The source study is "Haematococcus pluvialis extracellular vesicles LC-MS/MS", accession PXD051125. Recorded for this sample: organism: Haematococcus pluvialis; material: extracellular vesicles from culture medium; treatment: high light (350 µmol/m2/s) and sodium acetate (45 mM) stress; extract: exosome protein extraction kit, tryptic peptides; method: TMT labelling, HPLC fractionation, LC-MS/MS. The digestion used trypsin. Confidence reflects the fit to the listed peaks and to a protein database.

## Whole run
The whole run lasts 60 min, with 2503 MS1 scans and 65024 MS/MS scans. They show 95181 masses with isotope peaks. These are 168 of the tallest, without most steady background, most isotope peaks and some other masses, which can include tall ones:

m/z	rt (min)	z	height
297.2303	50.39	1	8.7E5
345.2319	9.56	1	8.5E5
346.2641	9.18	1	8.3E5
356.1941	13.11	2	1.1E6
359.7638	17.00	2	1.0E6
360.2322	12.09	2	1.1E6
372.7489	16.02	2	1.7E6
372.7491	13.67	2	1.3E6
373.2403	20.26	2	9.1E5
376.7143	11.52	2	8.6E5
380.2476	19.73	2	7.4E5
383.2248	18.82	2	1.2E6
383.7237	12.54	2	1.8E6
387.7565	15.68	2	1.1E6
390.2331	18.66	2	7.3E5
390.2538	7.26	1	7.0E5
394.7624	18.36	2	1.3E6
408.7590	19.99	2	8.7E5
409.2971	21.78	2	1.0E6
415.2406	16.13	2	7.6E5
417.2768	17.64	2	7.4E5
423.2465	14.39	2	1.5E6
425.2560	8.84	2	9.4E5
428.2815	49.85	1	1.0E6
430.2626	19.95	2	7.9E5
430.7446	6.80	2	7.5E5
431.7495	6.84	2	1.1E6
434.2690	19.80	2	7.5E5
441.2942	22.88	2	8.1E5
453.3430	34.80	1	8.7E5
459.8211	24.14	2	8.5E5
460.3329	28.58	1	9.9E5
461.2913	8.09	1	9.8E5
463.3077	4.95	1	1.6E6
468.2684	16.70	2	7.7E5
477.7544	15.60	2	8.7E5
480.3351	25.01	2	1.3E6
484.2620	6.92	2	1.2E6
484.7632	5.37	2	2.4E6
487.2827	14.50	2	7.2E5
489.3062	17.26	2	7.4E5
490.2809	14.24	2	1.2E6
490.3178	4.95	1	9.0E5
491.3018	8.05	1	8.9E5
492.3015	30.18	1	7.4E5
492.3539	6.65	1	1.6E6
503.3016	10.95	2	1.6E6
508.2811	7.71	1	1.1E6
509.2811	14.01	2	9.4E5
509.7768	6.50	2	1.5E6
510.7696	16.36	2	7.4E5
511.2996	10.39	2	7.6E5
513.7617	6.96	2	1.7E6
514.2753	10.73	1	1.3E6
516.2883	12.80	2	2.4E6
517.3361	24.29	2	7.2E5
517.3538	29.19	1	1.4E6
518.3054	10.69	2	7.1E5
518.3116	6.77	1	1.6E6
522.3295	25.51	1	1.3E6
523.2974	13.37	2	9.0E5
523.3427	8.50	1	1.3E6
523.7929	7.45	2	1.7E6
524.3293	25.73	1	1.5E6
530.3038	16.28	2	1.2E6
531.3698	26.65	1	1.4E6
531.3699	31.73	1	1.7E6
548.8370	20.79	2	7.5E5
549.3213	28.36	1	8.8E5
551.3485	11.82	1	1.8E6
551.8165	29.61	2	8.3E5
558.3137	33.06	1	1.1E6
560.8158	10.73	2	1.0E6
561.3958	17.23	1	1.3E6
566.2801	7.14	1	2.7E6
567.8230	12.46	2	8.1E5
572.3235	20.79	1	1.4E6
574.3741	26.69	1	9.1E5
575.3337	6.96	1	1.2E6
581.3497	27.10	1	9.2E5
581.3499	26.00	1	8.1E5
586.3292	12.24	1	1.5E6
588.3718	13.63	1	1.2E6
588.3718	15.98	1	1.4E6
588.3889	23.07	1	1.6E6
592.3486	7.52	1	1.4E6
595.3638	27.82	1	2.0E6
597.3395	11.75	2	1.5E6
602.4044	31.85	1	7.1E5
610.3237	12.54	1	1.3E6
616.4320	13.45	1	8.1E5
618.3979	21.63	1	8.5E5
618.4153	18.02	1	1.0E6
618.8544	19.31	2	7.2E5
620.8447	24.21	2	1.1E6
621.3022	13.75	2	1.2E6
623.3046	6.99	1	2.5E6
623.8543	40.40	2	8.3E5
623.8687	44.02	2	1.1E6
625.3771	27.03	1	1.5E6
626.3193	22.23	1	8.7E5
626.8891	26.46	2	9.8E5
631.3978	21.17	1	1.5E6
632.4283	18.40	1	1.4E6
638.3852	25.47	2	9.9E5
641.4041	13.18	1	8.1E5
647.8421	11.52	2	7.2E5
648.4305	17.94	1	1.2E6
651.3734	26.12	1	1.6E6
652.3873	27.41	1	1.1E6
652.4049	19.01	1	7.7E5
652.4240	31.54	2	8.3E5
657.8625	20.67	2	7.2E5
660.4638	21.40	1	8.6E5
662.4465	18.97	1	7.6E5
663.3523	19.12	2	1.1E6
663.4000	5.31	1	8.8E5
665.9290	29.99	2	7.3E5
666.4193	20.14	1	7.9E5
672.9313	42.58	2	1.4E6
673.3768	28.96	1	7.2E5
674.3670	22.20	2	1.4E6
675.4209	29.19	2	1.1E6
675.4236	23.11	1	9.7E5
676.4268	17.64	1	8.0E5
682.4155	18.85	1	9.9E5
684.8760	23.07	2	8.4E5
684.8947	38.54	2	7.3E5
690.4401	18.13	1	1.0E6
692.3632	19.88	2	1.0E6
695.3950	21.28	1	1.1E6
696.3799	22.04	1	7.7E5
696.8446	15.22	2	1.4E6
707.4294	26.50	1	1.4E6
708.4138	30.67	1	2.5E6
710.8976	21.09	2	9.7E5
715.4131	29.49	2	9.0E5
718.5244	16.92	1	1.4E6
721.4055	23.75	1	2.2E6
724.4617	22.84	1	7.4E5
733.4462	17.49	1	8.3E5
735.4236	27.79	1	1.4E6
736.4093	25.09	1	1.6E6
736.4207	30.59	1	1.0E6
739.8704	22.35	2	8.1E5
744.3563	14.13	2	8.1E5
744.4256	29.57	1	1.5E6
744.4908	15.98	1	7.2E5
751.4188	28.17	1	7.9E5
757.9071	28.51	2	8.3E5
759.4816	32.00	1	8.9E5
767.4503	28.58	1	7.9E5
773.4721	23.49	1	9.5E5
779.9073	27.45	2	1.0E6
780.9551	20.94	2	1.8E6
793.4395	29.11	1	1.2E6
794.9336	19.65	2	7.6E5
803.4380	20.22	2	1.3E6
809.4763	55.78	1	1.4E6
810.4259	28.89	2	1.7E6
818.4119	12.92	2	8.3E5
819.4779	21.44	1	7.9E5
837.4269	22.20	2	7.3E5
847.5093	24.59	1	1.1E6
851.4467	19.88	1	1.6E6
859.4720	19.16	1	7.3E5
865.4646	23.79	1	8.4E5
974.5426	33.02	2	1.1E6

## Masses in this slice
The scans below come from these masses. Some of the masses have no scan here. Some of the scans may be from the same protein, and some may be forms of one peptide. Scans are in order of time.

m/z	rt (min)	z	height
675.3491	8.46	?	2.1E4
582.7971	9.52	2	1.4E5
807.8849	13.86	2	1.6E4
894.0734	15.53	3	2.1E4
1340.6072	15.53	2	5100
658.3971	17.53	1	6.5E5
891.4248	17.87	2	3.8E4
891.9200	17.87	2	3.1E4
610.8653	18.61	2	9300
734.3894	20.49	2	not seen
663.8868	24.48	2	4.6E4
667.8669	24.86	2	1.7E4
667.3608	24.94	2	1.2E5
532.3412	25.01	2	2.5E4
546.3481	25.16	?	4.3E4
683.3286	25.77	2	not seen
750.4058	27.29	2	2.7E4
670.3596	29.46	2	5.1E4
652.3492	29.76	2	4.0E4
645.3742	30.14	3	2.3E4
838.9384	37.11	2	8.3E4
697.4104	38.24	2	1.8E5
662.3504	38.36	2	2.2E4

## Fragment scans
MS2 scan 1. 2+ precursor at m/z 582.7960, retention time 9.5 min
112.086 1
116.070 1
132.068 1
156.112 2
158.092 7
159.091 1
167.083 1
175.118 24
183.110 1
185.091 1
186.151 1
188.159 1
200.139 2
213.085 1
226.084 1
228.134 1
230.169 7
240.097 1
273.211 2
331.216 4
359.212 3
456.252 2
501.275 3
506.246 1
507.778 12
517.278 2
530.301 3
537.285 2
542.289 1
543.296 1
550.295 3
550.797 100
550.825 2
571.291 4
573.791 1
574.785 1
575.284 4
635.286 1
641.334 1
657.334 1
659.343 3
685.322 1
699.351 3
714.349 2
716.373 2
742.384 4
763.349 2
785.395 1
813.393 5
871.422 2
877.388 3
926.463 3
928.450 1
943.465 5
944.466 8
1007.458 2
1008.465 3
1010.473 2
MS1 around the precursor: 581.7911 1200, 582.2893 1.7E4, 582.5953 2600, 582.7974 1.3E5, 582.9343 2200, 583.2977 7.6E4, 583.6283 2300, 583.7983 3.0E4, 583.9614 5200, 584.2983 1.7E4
Peptide: [TMT6plex]-EM[Oxidation]EQNLR (prob. 99%)
From: Keratin, type I cytoskeletal 9 (KRT9, P35527, Homo sapiens) (or a close relative), a common contaminant
Peak identities: 112.09 = Imm-R-NH3; 158.09 = y1-NH3; 175.12 = y1; 230.17 = cleaved tag; 331.22 = a1; 359.21 = b1; 506.25 = b2; 530.30 = y4; 550.80 = parent-CH4SO²⁺; 571.29 = b3-CH4SO; 573.79 = parent-H2O²⁺; 635.29 = b3; 641.33 = y5-H2O; 659.34 = y5; 699.35 = b4-CH4SO; 742.38 = y6-CH4SO; 763.35 = b4; 813.39 = b5-CH4SO; 877.39 = b5

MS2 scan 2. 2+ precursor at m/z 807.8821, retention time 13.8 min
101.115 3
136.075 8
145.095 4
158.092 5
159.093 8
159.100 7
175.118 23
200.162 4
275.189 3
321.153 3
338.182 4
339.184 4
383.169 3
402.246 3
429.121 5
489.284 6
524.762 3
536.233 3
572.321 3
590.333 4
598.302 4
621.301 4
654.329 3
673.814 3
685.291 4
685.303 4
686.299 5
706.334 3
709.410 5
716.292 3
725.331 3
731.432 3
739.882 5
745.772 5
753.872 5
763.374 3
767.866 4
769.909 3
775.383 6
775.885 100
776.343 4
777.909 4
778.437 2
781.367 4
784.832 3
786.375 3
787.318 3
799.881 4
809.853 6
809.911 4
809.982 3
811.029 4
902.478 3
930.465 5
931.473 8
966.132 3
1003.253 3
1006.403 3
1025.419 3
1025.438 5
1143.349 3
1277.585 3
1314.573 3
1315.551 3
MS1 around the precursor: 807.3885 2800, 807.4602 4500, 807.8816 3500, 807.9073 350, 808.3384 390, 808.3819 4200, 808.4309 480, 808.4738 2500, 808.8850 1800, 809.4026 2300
Peptide: [TMT6plex]-ATSTPAGDM[Oxidation]AEYR (prob. 99%)
From: beta-ketoacyl-[acyl-carrier-protein] synthase I (HaLaN_14083, A0A699Z792, Haematococcus lacustris)
Peak identities: 136.08 = Imm-Y; 158.09 = y1-NH3; 175.12 = y1; 321.15 = y2-NH3; 338.18 = y2; 489.28 = b3; 572.32 = b4-H2O; 590.33 = b4; 621.30 = y5-CH4SO; 685.30 = y5; 775.89 = parent-CH4SO²⁺; 902.48 = a8; 930.47 = b8; 1025.44 = y9; 1277.59 = b11; 1314.57 = y12

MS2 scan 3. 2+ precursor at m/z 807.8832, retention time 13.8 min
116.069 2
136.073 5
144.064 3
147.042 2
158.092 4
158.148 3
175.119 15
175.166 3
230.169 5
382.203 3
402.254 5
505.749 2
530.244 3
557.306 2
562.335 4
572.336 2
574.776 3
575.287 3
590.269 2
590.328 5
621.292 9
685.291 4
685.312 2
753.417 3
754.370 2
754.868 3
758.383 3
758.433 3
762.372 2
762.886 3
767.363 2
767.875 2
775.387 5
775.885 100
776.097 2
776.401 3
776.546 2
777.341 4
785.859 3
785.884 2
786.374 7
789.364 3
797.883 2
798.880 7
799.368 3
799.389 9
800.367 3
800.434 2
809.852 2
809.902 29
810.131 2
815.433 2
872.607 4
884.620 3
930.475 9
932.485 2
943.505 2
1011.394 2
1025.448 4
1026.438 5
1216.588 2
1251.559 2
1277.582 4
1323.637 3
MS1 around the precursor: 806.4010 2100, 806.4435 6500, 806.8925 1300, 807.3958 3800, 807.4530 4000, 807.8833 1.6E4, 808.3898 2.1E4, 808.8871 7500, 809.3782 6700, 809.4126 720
Same precursor as scan 2 and at about the same time. Recurring here: scan 2's b4, b8, b11, y1, y5 and y9.
Peptide: [TMT6plex]-ATSTPAGDM[Oxidation]AEYR (prob. 99%)
From: beta-ketoacyl-[acyl-carrier-protein] synthase I (HaLaN_14083, A0A699Z792, Haematococcus lacustris)
Peak identities: 136.07 = Imm-Y; 158.09 = y1-NH3; 175.12 = y1; 230.17 = cleaved tag; 402.25 = b2; 562.34 = a4; 590.33 = b4; 685.29 = y5; 758.43 = b6; 775.89 = parent-CH4SO²⁺; 798.88 = parent-H2O²⁺; 799.37 = parent-NH3²⁺; 815.43 = b7; 930.48 = b8; 1025.45 = y9; 1277.58 = b11

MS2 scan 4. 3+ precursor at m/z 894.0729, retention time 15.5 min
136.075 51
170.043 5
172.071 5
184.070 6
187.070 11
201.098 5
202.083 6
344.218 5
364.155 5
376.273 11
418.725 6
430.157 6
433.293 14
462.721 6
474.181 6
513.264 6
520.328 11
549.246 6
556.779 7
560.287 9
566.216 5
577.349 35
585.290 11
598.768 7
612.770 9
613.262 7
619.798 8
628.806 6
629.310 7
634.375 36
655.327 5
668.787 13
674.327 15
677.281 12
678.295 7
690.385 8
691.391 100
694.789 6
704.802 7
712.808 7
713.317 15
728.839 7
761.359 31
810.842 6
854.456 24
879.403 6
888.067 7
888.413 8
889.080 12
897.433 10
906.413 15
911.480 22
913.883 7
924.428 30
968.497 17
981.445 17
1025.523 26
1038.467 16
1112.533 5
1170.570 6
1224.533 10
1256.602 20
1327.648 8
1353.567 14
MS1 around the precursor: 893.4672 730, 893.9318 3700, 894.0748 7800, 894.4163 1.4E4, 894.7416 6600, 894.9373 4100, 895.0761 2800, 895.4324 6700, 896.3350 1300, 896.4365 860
Peptide: [TMT6plex]-GGESGGSYGGGEEASGSGGGYGGGSGK[TMT6plex] (prob. 99%)
From: Keratin, type I cytoskeletal 9 (KRT9, P35527, Homo sapiens) (or a close relative), a common contaminant
Peak identities: 136.08 = Imm-Y; 172.07 = int(GGG); 184.07 = int(SGG-H2O); 187.07 = int(GE); 202.08 = int(SGG); 344.22 = b2; 376.27 = y1; 418.73 = y7-H2O²⁺; 433.29 = y2; 513.26 = y10²⁺; 520.33 = y3; 556.78 = y11²⁺; 560.29 = b4; 577.35 = y4; 585.29 = y12²⁺; 619.80 = y13-H2O²⁺; 628.81 = y13²⁺; 629.31 = y13²⁺ iso1; 634.38 = y5; 655.33 = y14-H2O²⁺; 674.33 = b6; 691.39 = y6; 728.84 = y15²⁺; 761.36 = b7; 854.46 = y7; 888.07 = parent-H2O³⁺; 906.41 = b8-H2O; 911.48 = y8; 924.43 = b8; 968.50 = y9; 981.45 = b9; 1025.52 = y10; 1038.47 = b10; 1224.53 = b12; 1256.60 = y13; 1327.65 = y14; 1353.57 = b13

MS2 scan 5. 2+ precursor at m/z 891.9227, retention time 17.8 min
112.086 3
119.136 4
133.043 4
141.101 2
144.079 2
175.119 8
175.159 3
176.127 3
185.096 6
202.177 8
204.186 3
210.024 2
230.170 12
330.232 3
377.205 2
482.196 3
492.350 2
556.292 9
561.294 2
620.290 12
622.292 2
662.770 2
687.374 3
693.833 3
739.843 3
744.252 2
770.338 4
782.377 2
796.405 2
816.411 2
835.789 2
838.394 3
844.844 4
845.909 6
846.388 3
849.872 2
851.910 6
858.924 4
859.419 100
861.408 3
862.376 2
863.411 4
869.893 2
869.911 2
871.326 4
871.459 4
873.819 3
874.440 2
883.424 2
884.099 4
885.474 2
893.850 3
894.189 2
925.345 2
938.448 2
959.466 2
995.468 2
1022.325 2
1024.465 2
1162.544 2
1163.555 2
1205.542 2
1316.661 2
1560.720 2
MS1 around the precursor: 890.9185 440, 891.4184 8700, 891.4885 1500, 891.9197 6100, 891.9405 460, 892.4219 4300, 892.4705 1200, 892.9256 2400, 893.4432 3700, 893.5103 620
Peptide: [TMT6plex]-M[Oxidation]NEPEVC[Carbamidomethyl]VSTTNR with an M+1 precursor (prob. 50%)
From: Aconitase domain-containing protein (HaLaN_00847, A0A699YEI8, Haematococcus lacustris), if the peptide is right
Peak identities: 112.09 = Imm-R-NH3; 133.04 = Imm-C(cam); 175.12 = y1; 230.17 = cleaved tag; 377.21 = b1; 556.29 = b3-CH4SO; 620.29 = b3; 846.39 = b5; 859.42 = parent-CH4SO²⁺; 1162.54 = y10; 1163.56 = y10 iso1

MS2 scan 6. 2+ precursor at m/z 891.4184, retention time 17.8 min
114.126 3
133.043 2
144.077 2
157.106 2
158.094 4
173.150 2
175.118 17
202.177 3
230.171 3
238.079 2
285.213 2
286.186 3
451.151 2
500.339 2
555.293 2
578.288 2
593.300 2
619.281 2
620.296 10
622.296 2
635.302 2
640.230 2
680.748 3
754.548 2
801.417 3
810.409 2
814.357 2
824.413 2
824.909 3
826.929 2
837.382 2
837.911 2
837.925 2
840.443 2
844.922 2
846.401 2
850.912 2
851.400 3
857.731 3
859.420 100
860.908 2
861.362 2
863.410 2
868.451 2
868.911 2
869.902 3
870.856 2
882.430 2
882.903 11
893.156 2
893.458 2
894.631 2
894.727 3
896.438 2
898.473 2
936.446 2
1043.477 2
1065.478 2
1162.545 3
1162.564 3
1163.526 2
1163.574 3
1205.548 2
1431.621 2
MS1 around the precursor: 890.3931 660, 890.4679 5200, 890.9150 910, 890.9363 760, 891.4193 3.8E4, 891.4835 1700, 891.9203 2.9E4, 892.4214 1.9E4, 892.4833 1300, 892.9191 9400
Peptide: [TMT6plex]-M[Oxidation]NEPEVC[Carbamidomethyl]VSTTNR (prob. 99%)
From: Aconitase domain-containing protein (HaLaN_00847, A0A699YEI8, Haematococcus lacustris)
Peak identities: 133.04 = Imm-C(cam); 157.11 = y1-H2O; 158.09 = y1-NH3; 175.12 = y1; 230.17 = cleaved tag; 578.29 = y5; 620.30 = b3; 837.38 = y7; 846.40 = b5; 859.42 = parent-CH4SO²⁺; 882.43 = parent-H2O²⁺; 882.90 = parent-NH3²⁺; 936.45 = y8; 1065.48 = y9; 1162.55 = y10

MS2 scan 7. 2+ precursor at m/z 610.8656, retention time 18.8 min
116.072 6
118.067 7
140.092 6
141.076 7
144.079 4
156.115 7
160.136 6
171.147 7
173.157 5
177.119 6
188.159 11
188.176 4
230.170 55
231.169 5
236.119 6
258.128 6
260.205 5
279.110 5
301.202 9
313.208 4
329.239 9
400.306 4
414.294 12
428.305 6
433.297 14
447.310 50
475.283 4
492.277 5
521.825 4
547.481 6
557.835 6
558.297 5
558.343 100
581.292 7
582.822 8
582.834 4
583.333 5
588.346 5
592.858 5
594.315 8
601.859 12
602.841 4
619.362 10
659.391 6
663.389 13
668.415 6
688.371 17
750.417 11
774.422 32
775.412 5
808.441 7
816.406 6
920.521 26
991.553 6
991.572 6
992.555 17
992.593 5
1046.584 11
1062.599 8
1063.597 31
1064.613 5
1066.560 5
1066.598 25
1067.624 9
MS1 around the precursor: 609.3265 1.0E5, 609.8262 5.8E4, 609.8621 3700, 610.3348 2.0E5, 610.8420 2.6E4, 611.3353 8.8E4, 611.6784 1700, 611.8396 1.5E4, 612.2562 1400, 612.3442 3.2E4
Peptide: [TMT6plex]-ALGSTDAK[TMT6plex] (prob. 95%)
From: Protease do-like chloroplastic-like (HaLaN_05105, A0A699YI58, Haematococcus lacustris)
Peak identities: 230.17 = cleaved tag; 301.20 = b1; 414.29 = b2; 447.31 = y2; 558.34 = b4; 601.86 = parent-H2O²⁺; 659.39 = b5; 663.39 = y4; 750.42 = y5; 774.42 = b6; 920.52 = y7

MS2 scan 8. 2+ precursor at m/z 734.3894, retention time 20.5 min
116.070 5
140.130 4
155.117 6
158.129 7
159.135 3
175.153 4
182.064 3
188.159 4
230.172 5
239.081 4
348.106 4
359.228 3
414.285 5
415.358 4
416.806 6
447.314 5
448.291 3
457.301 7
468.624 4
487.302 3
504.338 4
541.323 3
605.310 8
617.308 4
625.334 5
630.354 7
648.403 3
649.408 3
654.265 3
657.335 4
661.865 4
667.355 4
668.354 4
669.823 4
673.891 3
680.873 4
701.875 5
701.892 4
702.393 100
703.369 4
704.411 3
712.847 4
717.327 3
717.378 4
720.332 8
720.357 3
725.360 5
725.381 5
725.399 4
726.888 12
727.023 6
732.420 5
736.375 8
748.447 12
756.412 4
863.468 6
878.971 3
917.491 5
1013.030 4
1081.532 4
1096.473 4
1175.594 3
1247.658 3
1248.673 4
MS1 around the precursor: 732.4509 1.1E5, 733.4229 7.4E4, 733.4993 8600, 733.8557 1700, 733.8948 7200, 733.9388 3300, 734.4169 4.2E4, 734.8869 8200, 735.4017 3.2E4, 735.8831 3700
Peptide: [TMT6plex]-LM[Oxidation]DDTAEAK[TMT6plex] (prob. 90%)
From: Uncharacterized protein (HaLaN_02450, A0A699YBR6, Haematococcus lacustris)
Peak identities: 230.17 = cleaved tag; 447.31 = y2; 541.32 = b3-CH4SO; 605.31 = b3; 630.35 = y4-NH3; 702.39 = parent-CH4SO²⁺; 720.33 = b4; 725.38 = parent-H2O²⁺; 748.45 = y5; 863.47 = y6

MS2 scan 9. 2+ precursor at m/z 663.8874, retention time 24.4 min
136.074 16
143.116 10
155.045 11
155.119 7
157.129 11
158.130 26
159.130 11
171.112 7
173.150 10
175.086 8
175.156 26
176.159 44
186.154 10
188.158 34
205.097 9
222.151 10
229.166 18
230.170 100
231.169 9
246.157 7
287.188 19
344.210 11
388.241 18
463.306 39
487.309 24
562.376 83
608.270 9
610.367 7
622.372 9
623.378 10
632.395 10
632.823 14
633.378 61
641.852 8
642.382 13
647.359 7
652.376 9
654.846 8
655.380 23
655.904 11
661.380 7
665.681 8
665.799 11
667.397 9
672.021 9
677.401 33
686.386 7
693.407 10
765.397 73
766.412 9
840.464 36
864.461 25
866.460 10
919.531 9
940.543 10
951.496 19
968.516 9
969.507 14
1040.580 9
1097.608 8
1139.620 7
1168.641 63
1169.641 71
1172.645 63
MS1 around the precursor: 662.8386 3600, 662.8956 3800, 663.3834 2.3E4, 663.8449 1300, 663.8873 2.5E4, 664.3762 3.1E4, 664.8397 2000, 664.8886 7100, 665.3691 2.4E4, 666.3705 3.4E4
Peptide: [TMT6plex]-GTVYDVSK[TMT6plex] (prob. 99%)
From: Protease do-like chloroplastic-like (HaLaN_05105, A0A699YI58, Haematococcus lacustris)
Peak identities: 136.07 = Imm-Y; 230.17 = cleaved tag; 287.19 = b1; 388.24 = b2; 463.31 = y2; 487.31 = b3; 562.38 = y3; 655.38 = parent-NH3²⁺; 677.40 = y4; 765.40 = b5; 840.46 = y5; 864.46 = b6; 951.50 = b7; 1040.58 = y7

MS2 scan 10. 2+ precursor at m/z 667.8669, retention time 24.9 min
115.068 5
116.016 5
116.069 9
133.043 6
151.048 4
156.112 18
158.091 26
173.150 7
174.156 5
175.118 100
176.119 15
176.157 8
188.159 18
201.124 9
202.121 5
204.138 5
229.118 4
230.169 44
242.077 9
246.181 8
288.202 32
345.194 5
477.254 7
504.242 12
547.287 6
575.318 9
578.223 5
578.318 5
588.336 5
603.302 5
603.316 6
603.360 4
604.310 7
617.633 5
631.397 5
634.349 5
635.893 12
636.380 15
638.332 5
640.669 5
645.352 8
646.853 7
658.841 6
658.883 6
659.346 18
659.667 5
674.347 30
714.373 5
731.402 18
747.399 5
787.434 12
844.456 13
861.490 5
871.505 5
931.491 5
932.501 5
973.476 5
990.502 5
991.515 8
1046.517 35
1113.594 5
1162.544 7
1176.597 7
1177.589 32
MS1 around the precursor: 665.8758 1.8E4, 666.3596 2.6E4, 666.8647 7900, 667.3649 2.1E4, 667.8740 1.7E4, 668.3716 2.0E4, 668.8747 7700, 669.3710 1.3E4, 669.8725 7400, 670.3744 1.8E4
Peptide: [TMT6plex]-NC[Carbamidomethyl]VAIGSDLR with an M+1 precursor (prob. 90%)
From: Proteasome subunit beta (HaLaN_23349, A0A699ZRH2, Haematococcus lacustris)
Peak identities: 133.04 = Imm-C(cam); 158.09 = y1-NH3; 175.12 = y1; 176.12 = y1 iso1; 201.12 = int(DL-CO); 229.12 = int(DL); 230.17 = cleaved tag; 288.20 = y2; 504.24 = b2; 547.29 = y5; 575.32 = a3; 603.32 = b3; 658.84 = parent-NH3²⁺; 659.35 = parent-NH3²⁺ iso1; 674.35 = b4; 714.37 = y7-NH3; 731.40 = y7; 787.43 = b5; 844.46 = b6; 931.49 = b7; 932.50 = b7 iso1; 973.48 = y9-NH3; 990.50 = y9; 1046.52 = b8

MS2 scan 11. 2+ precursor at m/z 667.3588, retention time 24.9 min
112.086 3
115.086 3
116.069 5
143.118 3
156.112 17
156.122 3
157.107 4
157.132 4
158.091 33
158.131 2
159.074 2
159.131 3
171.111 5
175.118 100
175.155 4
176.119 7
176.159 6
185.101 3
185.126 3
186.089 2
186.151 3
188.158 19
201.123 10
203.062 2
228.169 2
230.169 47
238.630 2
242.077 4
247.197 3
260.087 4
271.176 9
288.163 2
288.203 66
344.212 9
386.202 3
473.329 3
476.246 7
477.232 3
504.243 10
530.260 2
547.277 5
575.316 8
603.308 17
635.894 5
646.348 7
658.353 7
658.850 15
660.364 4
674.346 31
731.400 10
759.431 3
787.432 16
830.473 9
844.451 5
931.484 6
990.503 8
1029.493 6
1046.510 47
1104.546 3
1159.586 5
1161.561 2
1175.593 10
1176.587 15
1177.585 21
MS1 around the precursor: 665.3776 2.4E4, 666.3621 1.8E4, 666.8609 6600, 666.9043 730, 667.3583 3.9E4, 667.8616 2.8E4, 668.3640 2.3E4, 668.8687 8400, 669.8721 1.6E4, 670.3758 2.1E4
Peptide: [TMT6plex]-NC[Carbamidomethyl]VAIGSDLR (prob. 99%)
From: Proteasome subunit beta (HaLaN_23349, A0A699ZRH2, Haematococcus lacustris)
Peak identities: 112.09 = Imm-R-NH3; 143.12 = int(VA-CO); 157.11 = y1-H2O; 157.13 = int(AI-CO); 158.09 = y1-NH3; 171.11 = int(VA); 175.12 = y1; 185.13 = int(AI); 230.17 = cleaved tag; 242.08 = int(GSD-H2O); 260.09 = int(GSD); 271.18 = y2-NH3; 288.20 = y2; 344.21 = b1; 386.20 = y3-NH3; 476.25 = a2; 504.24 = b2; 530.26 = y5-NH3; 547.28 = y5; 575.32 = a3; 603.31 = b3; 646.35 = a4; 658.35 = parent-H2O²⁺; 658.85 = parent-NH3²⁺; 660.36 = y6; 674.35 = b4; 731.40 = y7; 759.43 = a5; 787.43 = b5; 830.47 = y8; 844.45 = b6; 931.48 = b7; 990.50 = y9; 1029.49 = b8-NH3; 1046.51 = b8; 1159.59 = b9

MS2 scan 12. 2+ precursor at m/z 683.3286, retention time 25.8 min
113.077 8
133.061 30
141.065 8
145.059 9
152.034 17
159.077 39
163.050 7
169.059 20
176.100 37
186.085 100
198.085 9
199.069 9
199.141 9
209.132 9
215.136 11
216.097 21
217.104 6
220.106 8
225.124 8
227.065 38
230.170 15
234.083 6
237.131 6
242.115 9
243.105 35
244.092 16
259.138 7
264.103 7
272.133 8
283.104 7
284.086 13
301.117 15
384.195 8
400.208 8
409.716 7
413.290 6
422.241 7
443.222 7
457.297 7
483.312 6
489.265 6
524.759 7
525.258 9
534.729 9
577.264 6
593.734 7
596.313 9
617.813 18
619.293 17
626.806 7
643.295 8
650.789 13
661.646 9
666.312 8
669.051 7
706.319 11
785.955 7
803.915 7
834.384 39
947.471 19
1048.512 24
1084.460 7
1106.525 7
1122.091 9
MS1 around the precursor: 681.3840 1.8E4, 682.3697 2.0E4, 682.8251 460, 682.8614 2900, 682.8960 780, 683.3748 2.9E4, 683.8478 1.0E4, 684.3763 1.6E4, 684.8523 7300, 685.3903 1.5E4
Peptide: [TMT6plex]-EEMSQLTGQN (prob. 99%)
From: Keratin, type I cytoskeletal 9 (KRT9, P35527, Homo sapiens) (or a close relative), a common contaminant
Peak identities: 133.06 = y1; 230.17 = cleaved tag; 244.09 = y2-NH3; 301.12 = y3-NH3; 619.29 = b3; 643.30 = y6-NH3; 706.32 = b4; 834.38 = b5; 947.47 = b6; 1048.51 = b7

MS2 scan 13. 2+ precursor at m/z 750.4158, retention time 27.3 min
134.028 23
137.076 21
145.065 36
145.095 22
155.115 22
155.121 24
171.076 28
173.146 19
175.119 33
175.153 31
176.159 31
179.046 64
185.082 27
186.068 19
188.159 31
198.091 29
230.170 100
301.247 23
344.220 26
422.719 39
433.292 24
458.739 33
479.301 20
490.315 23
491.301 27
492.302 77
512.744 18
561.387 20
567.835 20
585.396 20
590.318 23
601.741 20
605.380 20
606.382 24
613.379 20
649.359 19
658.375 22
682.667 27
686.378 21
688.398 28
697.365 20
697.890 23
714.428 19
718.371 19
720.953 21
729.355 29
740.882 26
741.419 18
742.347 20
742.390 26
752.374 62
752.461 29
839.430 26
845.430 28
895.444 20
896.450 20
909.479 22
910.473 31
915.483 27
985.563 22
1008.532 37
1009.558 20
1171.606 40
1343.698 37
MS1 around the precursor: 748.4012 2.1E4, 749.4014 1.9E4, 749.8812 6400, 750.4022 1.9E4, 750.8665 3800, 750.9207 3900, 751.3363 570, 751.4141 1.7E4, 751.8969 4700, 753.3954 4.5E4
Peptide: [TMT6plex]-VYIGSC[Carbamidomethyl]TGGK[TMT6plex] (prob. 98%)
From: Aconitase domain-containing protein (HaLaN_00847, A0A699YEI8, Haematococcus lacustris)
Peak identities: 230.17 = cleaved tag; 301.25 = a1; 433.29 = y2; 490.32 = y3; 492.30 = b2; 605.38 = b3; 741.42 = parent-H2O²⁺; 895.44 = y7; 896.45 = y7 iso1; 909.48 = b6; 1008.53 = y8; 1171.61 = y9

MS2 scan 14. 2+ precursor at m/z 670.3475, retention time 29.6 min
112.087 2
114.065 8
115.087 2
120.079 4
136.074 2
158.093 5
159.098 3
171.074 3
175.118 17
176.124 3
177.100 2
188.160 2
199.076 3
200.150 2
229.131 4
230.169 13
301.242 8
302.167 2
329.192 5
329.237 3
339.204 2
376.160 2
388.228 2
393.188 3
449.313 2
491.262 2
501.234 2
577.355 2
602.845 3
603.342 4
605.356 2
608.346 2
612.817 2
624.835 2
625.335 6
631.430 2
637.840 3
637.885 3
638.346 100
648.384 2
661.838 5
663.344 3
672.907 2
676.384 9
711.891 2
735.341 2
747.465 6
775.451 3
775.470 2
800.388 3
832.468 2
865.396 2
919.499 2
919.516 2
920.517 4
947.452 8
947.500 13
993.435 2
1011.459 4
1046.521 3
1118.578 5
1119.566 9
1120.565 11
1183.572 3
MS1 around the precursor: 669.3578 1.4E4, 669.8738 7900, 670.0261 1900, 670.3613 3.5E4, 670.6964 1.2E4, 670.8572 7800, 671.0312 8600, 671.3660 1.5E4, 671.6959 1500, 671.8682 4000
Peptide: [TMT6plex]-VFEAVGDM[Oxidation]AR (prob. 99%)
From: Nucleolar protein 56 (HaLaN_01415, A0A699YIN9, Haematococcus lacustris)
Peak identities: 112.09 = Imm-R-NH3; 120.08 = Imm-F; 158.09 = y1-NH3; 175.12 = y1; 176.12 = y1 iso1; 229.13 = y2-NH3; 230.17 = cleaved tag; 301.24 = a1; 329.19 = y3-CH4SO; 329.24 = b1; 376.16 = y3-NH3; 393.19 = y3; 577.36 = a3; 638.35 = parent-CH4SO²⁺; 661.84 = parent-NH3²⁺; 676.38 = b4; 735.34 = y7; 775.45 = b5; 800.39 = y8-CH4SO; 832.47 = b6; 919.50 = a7; 947.45 = y9-CH4SO; 947.50 = b7; 993.44 = y9-H2O; 1011.46 = y9

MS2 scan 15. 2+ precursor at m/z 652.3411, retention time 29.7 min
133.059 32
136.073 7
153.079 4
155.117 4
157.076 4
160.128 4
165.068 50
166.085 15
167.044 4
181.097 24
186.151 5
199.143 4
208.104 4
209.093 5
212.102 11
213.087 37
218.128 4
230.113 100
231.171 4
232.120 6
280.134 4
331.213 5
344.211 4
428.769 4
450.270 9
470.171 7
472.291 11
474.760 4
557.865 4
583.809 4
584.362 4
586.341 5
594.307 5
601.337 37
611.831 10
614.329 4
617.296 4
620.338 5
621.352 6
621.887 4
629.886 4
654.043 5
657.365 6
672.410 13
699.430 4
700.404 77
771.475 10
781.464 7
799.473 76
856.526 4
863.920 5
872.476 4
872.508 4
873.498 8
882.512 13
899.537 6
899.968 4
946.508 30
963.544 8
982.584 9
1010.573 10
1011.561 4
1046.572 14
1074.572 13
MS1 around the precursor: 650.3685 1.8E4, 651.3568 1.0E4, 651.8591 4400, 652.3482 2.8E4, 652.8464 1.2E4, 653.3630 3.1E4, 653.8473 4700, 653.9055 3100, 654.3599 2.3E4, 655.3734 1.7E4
Peptide: [TMT6plex]-EIEVVM[Oxidation]QPN (prob. 99%)
From: Trypsin family (HaLaN_00609, A0A699Y9M7, Haematococcus lacustris)
Peak identities: 133.06 = y1; 199.14 = int(VV); 212.10 = y2-H2O; 213.09 = y2-NH3; 230.11 = y2; 331.21 = a1; 472.29 = b2; 601.34 = b3; 620.34 = parent-CH4SO²⁺; 672.41 = a4; 700.40 = b4; 771.48 = a5; 781.46 = b5-H2O; 799.47 = b5; 882.51 = b6-CH4SO; 946.51 = b6; 1010.57 = b7-CH4SO; 1046.57 = a7; 1074.57 = b7

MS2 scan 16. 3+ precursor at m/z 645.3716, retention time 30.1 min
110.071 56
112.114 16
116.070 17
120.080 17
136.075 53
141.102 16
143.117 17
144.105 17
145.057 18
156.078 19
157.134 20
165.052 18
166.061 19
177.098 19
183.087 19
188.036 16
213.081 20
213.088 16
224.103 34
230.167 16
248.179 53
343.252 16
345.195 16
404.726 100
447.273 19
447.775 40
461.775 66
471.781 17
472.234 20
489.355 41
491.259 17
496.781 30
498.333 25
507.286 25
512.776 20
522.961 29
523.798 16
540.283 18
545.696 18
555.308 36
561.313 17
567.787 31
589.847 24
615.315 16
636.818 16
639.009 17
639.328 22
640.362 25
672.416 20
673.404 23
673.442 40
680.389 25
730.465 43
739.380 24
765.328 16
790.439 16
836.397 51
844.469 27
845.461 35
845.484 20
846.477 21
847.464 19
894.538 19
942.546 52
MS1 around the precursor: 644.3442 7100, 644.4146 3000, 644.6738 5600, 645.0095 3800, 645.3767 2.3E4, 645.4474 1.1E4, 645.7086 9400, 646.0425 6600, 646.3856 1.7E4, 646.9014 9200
Peptide: [TMT6plex]-ALEHAGLAPDGPSIK[TMT6plex] (prob. 98%)
From: beta-ketoacyl-[acyl-carrier-protein] synthase I (HaLaN_14083, A0A699Z792, Haematococcus lacustris)
Peak identities: 110.07 = Imm-H; 230.17 = cleaved tag; 404.73 = b6²⁺; 471.78 = y7²⁺; 489.36 = y2; 496.78 = b8²⁺; 507.29 = y8²⁺; 673.44 = y4; 680.39 = b4; 730.47 = y5; 790.44 = b6-H2O; 845.48 = y6; 942.55 = y7

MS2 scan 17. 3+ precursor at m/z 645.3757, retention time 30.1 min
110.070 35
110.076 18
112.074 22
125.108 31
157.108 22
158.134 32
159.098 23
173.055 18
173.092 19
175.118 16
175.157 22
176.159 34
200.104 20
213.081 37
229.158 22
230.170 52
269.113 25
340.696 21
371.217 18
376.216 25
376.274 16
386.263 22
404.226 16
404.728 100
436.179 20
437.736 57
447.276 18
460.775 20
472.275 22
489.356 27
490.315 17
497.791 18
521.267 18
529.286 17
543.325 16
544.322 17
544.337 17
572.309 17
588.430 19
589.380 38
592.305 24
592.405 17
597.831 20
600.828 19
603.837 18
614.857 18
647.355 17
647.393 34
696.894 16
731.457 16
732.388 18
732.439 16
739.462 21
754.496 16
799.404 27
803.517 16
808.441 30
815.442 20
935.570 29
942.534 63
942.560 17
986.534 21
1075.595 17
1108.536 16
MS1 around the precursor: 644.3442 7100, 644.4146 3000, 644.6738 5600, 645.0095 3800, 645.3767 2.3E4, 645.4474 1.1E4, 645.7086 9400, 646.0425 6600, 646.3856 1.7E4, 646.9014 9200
The same precursor as scan 16 and at about the same time. The peaks in common include that scan's b6²⁺, y2 and y7.
Peptide: [TMT6plex]-ALEHAGLAPDGPSIK[TMT6plex] (prob. 99%)
From: beta-ketoacyl-[acyl-carrier-protein] synthase I (HaLaN_14083, A0A699Z792, Haematococcus lacustris)
Peak identities: 110.07 = Imm-H; 230.17 = cleaved tag; 340.70 = b4²⁺; 376.22 = b5²⁺; 376.27 = y1; 404.73 = b6²⁺; 489.36 = y2; 543.33 = b3; 808.44 = b6; 942.53 = y7

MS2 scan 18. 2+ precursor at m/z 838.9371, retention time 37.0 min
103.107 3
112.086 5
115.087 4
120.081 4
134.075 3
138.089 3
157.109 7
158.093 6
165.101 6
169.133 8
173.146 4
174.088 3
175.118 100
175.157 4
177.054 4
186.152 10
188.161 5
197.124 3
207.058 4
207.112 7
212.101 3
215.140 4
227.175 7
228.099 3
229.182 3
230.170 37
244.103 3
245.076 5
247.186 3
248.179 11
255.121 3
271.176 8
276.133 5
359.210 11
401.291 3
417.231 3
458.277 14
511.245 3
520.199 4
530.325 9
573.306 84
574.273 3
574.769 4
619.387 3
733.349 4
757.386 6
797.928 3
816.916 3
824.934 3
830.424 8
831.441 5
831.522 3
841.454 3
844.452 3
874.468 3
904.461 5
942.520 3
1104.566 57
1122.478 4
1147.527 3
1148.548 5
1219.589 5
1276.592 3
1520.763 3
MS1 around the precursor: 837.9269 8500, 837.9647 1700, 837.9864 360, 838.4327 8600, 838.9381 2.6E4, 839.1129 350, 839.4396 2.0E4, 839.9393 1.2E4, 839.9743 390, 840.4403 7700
Peptide: [TMT6plex]-EVDPSFQDEIIR (prob. 99%)
From: Clathrin assembly factor-like protein (HaLaN_22993, A0A699ZQJ7, Haematococcus lacustris)
Peak identities: 112.09 = Imm-R-NH3; 120.08 = Imm-F; 157.11 = y1-H2O; 158.09 = y1-NH3; 175.12 = y1; 227.18 = int(II); 230.17 = cleaved tag; 245.08 = int(DE); 271.18 = y2-NH3; 276.13 = int(FQ); 359.21 = b1; 401.29 = y3; 458.28 = b2; 520.20 = int(FQDE); 530.33 = y4; 573.31 = b3; 757.39 = b5; 830.42 = parent-NH3²⁺; 904.46 = b6; 1104.57 = y9; 1147.53 = b8; 1219.59 = y10; 1276.59 = b9

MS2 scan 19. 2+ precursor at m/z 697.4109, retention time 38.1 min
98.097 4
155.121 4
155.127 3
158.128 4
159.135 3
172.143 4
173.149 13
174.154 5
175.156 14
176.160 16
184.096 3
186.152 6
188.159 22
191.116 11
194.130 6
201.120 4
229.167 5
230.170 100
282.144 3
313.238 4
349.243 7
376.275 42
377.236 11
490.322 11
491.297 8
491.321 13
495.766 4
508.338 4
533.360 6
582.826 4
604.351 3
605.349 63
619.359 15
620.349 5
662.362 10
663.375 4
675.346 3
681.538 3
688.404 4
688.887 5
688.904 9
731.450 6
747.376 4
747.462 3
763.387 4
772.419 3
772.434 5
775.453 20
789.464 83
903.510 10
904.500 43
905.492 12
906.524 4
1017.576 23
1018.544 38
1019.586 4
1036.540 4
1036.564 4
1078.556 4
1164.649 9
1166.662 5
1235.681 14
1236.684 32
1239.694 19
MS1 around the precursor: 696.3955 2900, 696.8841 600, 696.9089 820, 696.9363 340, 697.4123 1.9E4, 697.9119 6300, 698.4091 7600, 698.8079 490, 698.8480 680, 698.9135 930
Peptide: [TMT6plex]-FIDGLQDK[TMT6plex] (prob. 99%)
From: Nucleolar protein 56 (HaLaN_01415, A0A699YIN9, Haematococcus lacustris)
Peak identities: 230.17 = cleaved tag; 349.24 = a1; 376.28 = y1; 377.24 = b1; 490.32 = b2; 491.30 = y2; 605.35 = b3; 619.36 = y3; 662.36 = b4; 688.40 = parent-H2O²⁺; 688.89 = parent-NH3²⁺; 747.46 = a5; 772.43 = y5-NH3; 775.45 = b5; 789.46 = y5; 903.51 = b6; 904.50 = y6; 1017.58 = y7; 1018.54 = b7

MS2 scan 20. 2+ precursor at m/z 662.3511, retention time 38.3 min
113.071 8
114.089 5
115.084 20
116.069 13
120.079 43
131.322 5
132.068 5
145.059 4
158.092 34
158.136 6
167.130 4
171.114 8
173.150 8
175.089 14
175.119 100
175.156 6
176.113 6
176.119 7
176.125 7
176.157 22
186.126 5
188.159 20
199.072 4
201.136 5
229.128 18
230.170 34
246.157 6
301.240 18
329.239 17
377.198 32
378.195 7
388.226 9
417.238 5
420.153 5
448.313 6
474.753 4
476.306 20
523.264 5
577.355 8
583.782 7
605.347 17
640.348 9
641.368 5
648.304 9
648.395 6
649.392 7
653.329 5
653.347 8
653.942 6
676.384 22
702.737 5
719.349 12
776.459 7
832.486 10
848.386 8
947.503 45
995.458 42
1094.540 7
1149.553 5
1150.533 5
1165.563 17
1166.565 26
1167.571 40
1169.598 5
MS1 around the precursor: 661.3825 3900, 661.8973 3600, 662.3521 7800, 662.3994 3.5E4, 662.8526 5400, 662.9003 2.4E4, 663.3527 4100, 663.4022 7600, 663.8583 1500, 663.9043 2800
Compared with scan 14, this peptide measures about 15.99 Da lighter. Shared peaks include that scan's b1, b4, b6, b7 and y1. Moved by the same mass: that scan's y3 to 377.20, y7 to 719.35, y9 to 995.46.
Peptide: [TMT6plex]-VFEAVGDMAR (prob. 99%)
From: Nucleolar protein 56 (HaLaN_01415, A0A699YIN9, Haematococcus lacustris)
Peak identities: 120.08 = Imm-F; 158.09 = y1-NH3; 171.11 = int(AV); 175.12 = y1; 229.13 = y2-NH3; 230.17 = cleaved tag; 246.16 = y2; 301.24 = a1; 329.24 = b1; 377.20 = y3; 448.31 = a2; 476.31 = b2; 577.36 = a3; 605.35 = b3; 648.30 = y6; 648.40 = a4; 653.35 = parent-H2O²⁺; 676.38 = b4; 719.35 = y7; 832.49 = b6; 848.39 = y8; 947.50 = b7; 995.46 = y9

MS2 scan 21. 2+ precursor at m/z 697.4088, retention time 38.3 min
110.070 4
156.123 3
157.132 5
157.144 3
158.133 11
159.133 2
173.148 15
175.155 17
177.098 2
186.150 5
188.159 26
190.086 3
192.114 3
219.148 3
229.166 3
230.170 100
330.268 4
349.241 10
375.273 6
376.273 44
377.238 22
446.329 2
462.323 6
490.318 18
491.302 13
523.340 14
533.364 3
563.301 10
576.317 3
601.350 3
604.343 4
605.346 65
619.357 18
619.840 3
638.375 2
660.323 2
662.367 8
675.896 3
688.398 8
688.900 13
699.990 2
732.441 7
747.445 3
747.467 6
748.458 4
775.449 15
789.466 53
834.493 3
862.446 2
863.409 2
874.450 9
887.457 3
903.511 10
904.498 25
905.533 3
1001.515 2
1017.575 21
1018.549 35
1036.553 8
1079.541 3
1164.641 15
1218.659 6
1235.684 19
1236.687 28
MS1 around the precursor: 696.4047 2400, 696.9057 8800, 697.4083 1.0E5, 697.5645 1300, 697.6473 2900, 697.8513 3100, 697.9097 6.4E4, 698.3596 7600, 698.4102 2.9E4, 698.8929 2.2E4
The same precursor as scan 19 and at about the same time. The peaks in common include scan 19's b6, b7, y1, y2, y3, y5, y6 and y7.
Peptide: [TMT6plex]-FIDGLQDK[TMT6plex] (prob. 99%)
From: Nucleolar protein 56 (HaLaN_01415, A0A699YIN9, Haematococcus lacustris)
Peak identities: 230.17 = cleaved tag; 349.24 = a1; 376.27 = y1; 377.24 = b1; 462.32 = a2; 490.32 = b2; 491.30 = y2; 601.35 = y3-H2O; 605.35 = b3; 619.36 = y3; 662.37 = b4; 688.40 = parent-H2O²⁺; 688.90 = parent-NH3²⁺; 732.44 = y4; 775.45 = b5; 789.47 = y5; 887.46 = y6-NH3; 903.51 = b6; 904.50 = y6; 1001.52 = b7-NH3; 1017.58 = y7; 1018.55 = b7

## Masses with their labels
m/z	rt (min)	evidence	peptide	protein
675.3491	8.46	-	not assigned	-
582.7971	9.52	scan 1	[TMT6plex]-EM[Oxidation]EQNLR	KRT9 of Homo sapiens (or a close relative), a contaminant
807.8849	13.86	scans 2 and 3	[TMT6plex]-ATSTPAGDM[Oxidation]AEYR	beta-ketoacyl-[acyl-carrier-protein] synthase I (A0A699Z792)
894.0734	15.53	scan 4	[TMT6plex]-GGESGGSYGGGEEASGSGGGYGGGSGK[TMT6plex]	KRT9 of Homo sapiens (or a close relative), a contaminant
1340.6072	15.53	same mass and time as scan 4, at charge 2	[TMT6plex]-GGESGGSYGGGEEASGSGGGYGGGSGK[TMT6plex]	KRT9 of Homo sapiens (or a close relative), a contaminant
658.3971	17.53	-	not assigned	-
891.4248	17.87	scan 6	[TMT6plex]-M[Oxidation]NEPEVC[Carbamidomethyl]VSTTNR	Aconitase domain-containing protein (A0A699YEI8)
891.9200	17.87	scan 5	[TMT6plex]-M[Oxidation]NEPEVC[Carbamidomethyl]VSTTNR with an M+1 precursor (only a guess)	Aconitase domain-containing protein (A0A699YEI8), if the peptide is right
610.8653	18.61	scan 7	[TMT6plex]-ALGSTDAK[TMT6plex]	Protease do-like chloroplastic-like (A0A699YI58)
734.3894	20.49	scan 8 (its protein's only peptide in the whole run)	[TMT6plex]-LM[Oxidation]DDTAEAK[TMT6plex]	Uncharacterized protein (A0A699YBR6) (rests on one peptide)
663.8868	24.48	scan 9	[TMT6plex]-GTVYDVSK[TMT6plex]	Protease do-like chloroplastic-like (A0A699YI58)
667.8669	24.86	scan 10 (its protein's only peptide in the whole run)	[TMT6plex]-NC[Carbamidomethyl]VAIGSDLR with an M+1 precursor	Proteasome subunit beta (A0A699ZRH2) (rests on one peptide)
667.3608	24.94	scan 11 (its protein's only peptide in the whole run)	[TMT6plex]-NC[Carbamidomethyl]VAIGSDLR	Proteasome subunit beta (A0A699ZRH2) (rests on one peptide)
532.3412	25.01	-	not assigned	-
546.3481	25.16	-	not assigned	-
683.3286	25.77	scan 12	[TMT6plex]-EEMSQLTGQN	KRT9 of Homo sapiens (or a close relative), a contaminant
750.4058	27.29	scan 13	[TMT6plex]-VYIGSC[Carbamidomethyl]TGGK[TMT6plex]	Aconitase domain-containing protein (A0A699YEI8)
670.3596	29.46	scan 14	[TMT6plex]-VFEAVGDM[Oxidation]AR	Nucleolar protein 56 (A0A699YIN9)
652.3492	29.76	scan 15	[TMT6plex]-EIEVVM[Oxidation]QPN	Trypsin family (A0A699Y9M7)
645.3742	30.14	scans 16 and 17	[TMT6plex]-ALEHAGLAPDGPSIK[TMT6plex]	beta-ketoacyl-[acyl-carrier-protein] synthase I (A0A699Z792)
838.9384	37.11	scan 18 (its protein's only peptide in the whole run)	[TMT6plex]-EVDPSFQDEIIR	Clathrin assembly factor-like protein (A0A699ZQJ7) (rests on one peptide)
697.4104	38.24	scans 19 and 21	[TMT6plex]-FIDGLQDK[TMT6plex]	Nucleolar protein 56 (A0A699YIN9)
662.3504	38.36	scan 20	[TMT6plex]-VFEAVGDMAR	Nucleolar protein 56 (A0A699YIN9)

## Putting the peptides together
- Scans 1, 4 and 12: 3 peptides of Keratin, type I cytoskeletal 9 (KRT9, P35527, Homo sapiens), a common contaminant. These scans cover residues 244-250, 294-303 and 593-619 of its 623 residues.
- Scans 2, 3, 16 and 17: 2 peptides of beta-ketoacyl-[acyl-carrier-protein] synthase I (HaLaN_14083, A0A699Z792, Haematococcus lacustris). These scans cover residues 75-89 and 258-270 of its 366 residues.
- Scans 6 and 13: 2 peptides of Aconitase domain-containing protein (HaLaN_00847, A0A699YEI8, Haematococcus lacustris). These scans cover residues 342-351 and 430-442 of its 480 residues. Scan 5 may belong here too.
- Scans 7 and 9: 2 peptides of Protease do-like chloroplastic-like (HaLaN_05105, A0A699YI58, Haematococcus lacustris). These scans cover residues 16-23 and 82-89 of its 374 residues.
- Scans 14, 19, 20 and 21: 2 peptides of Nucleolar protein 56 (HaLaN_01415, A0A699YIN9, Haematococcus lacustris). These scans cover residues 32-41 and 136-143 of its 498 residues.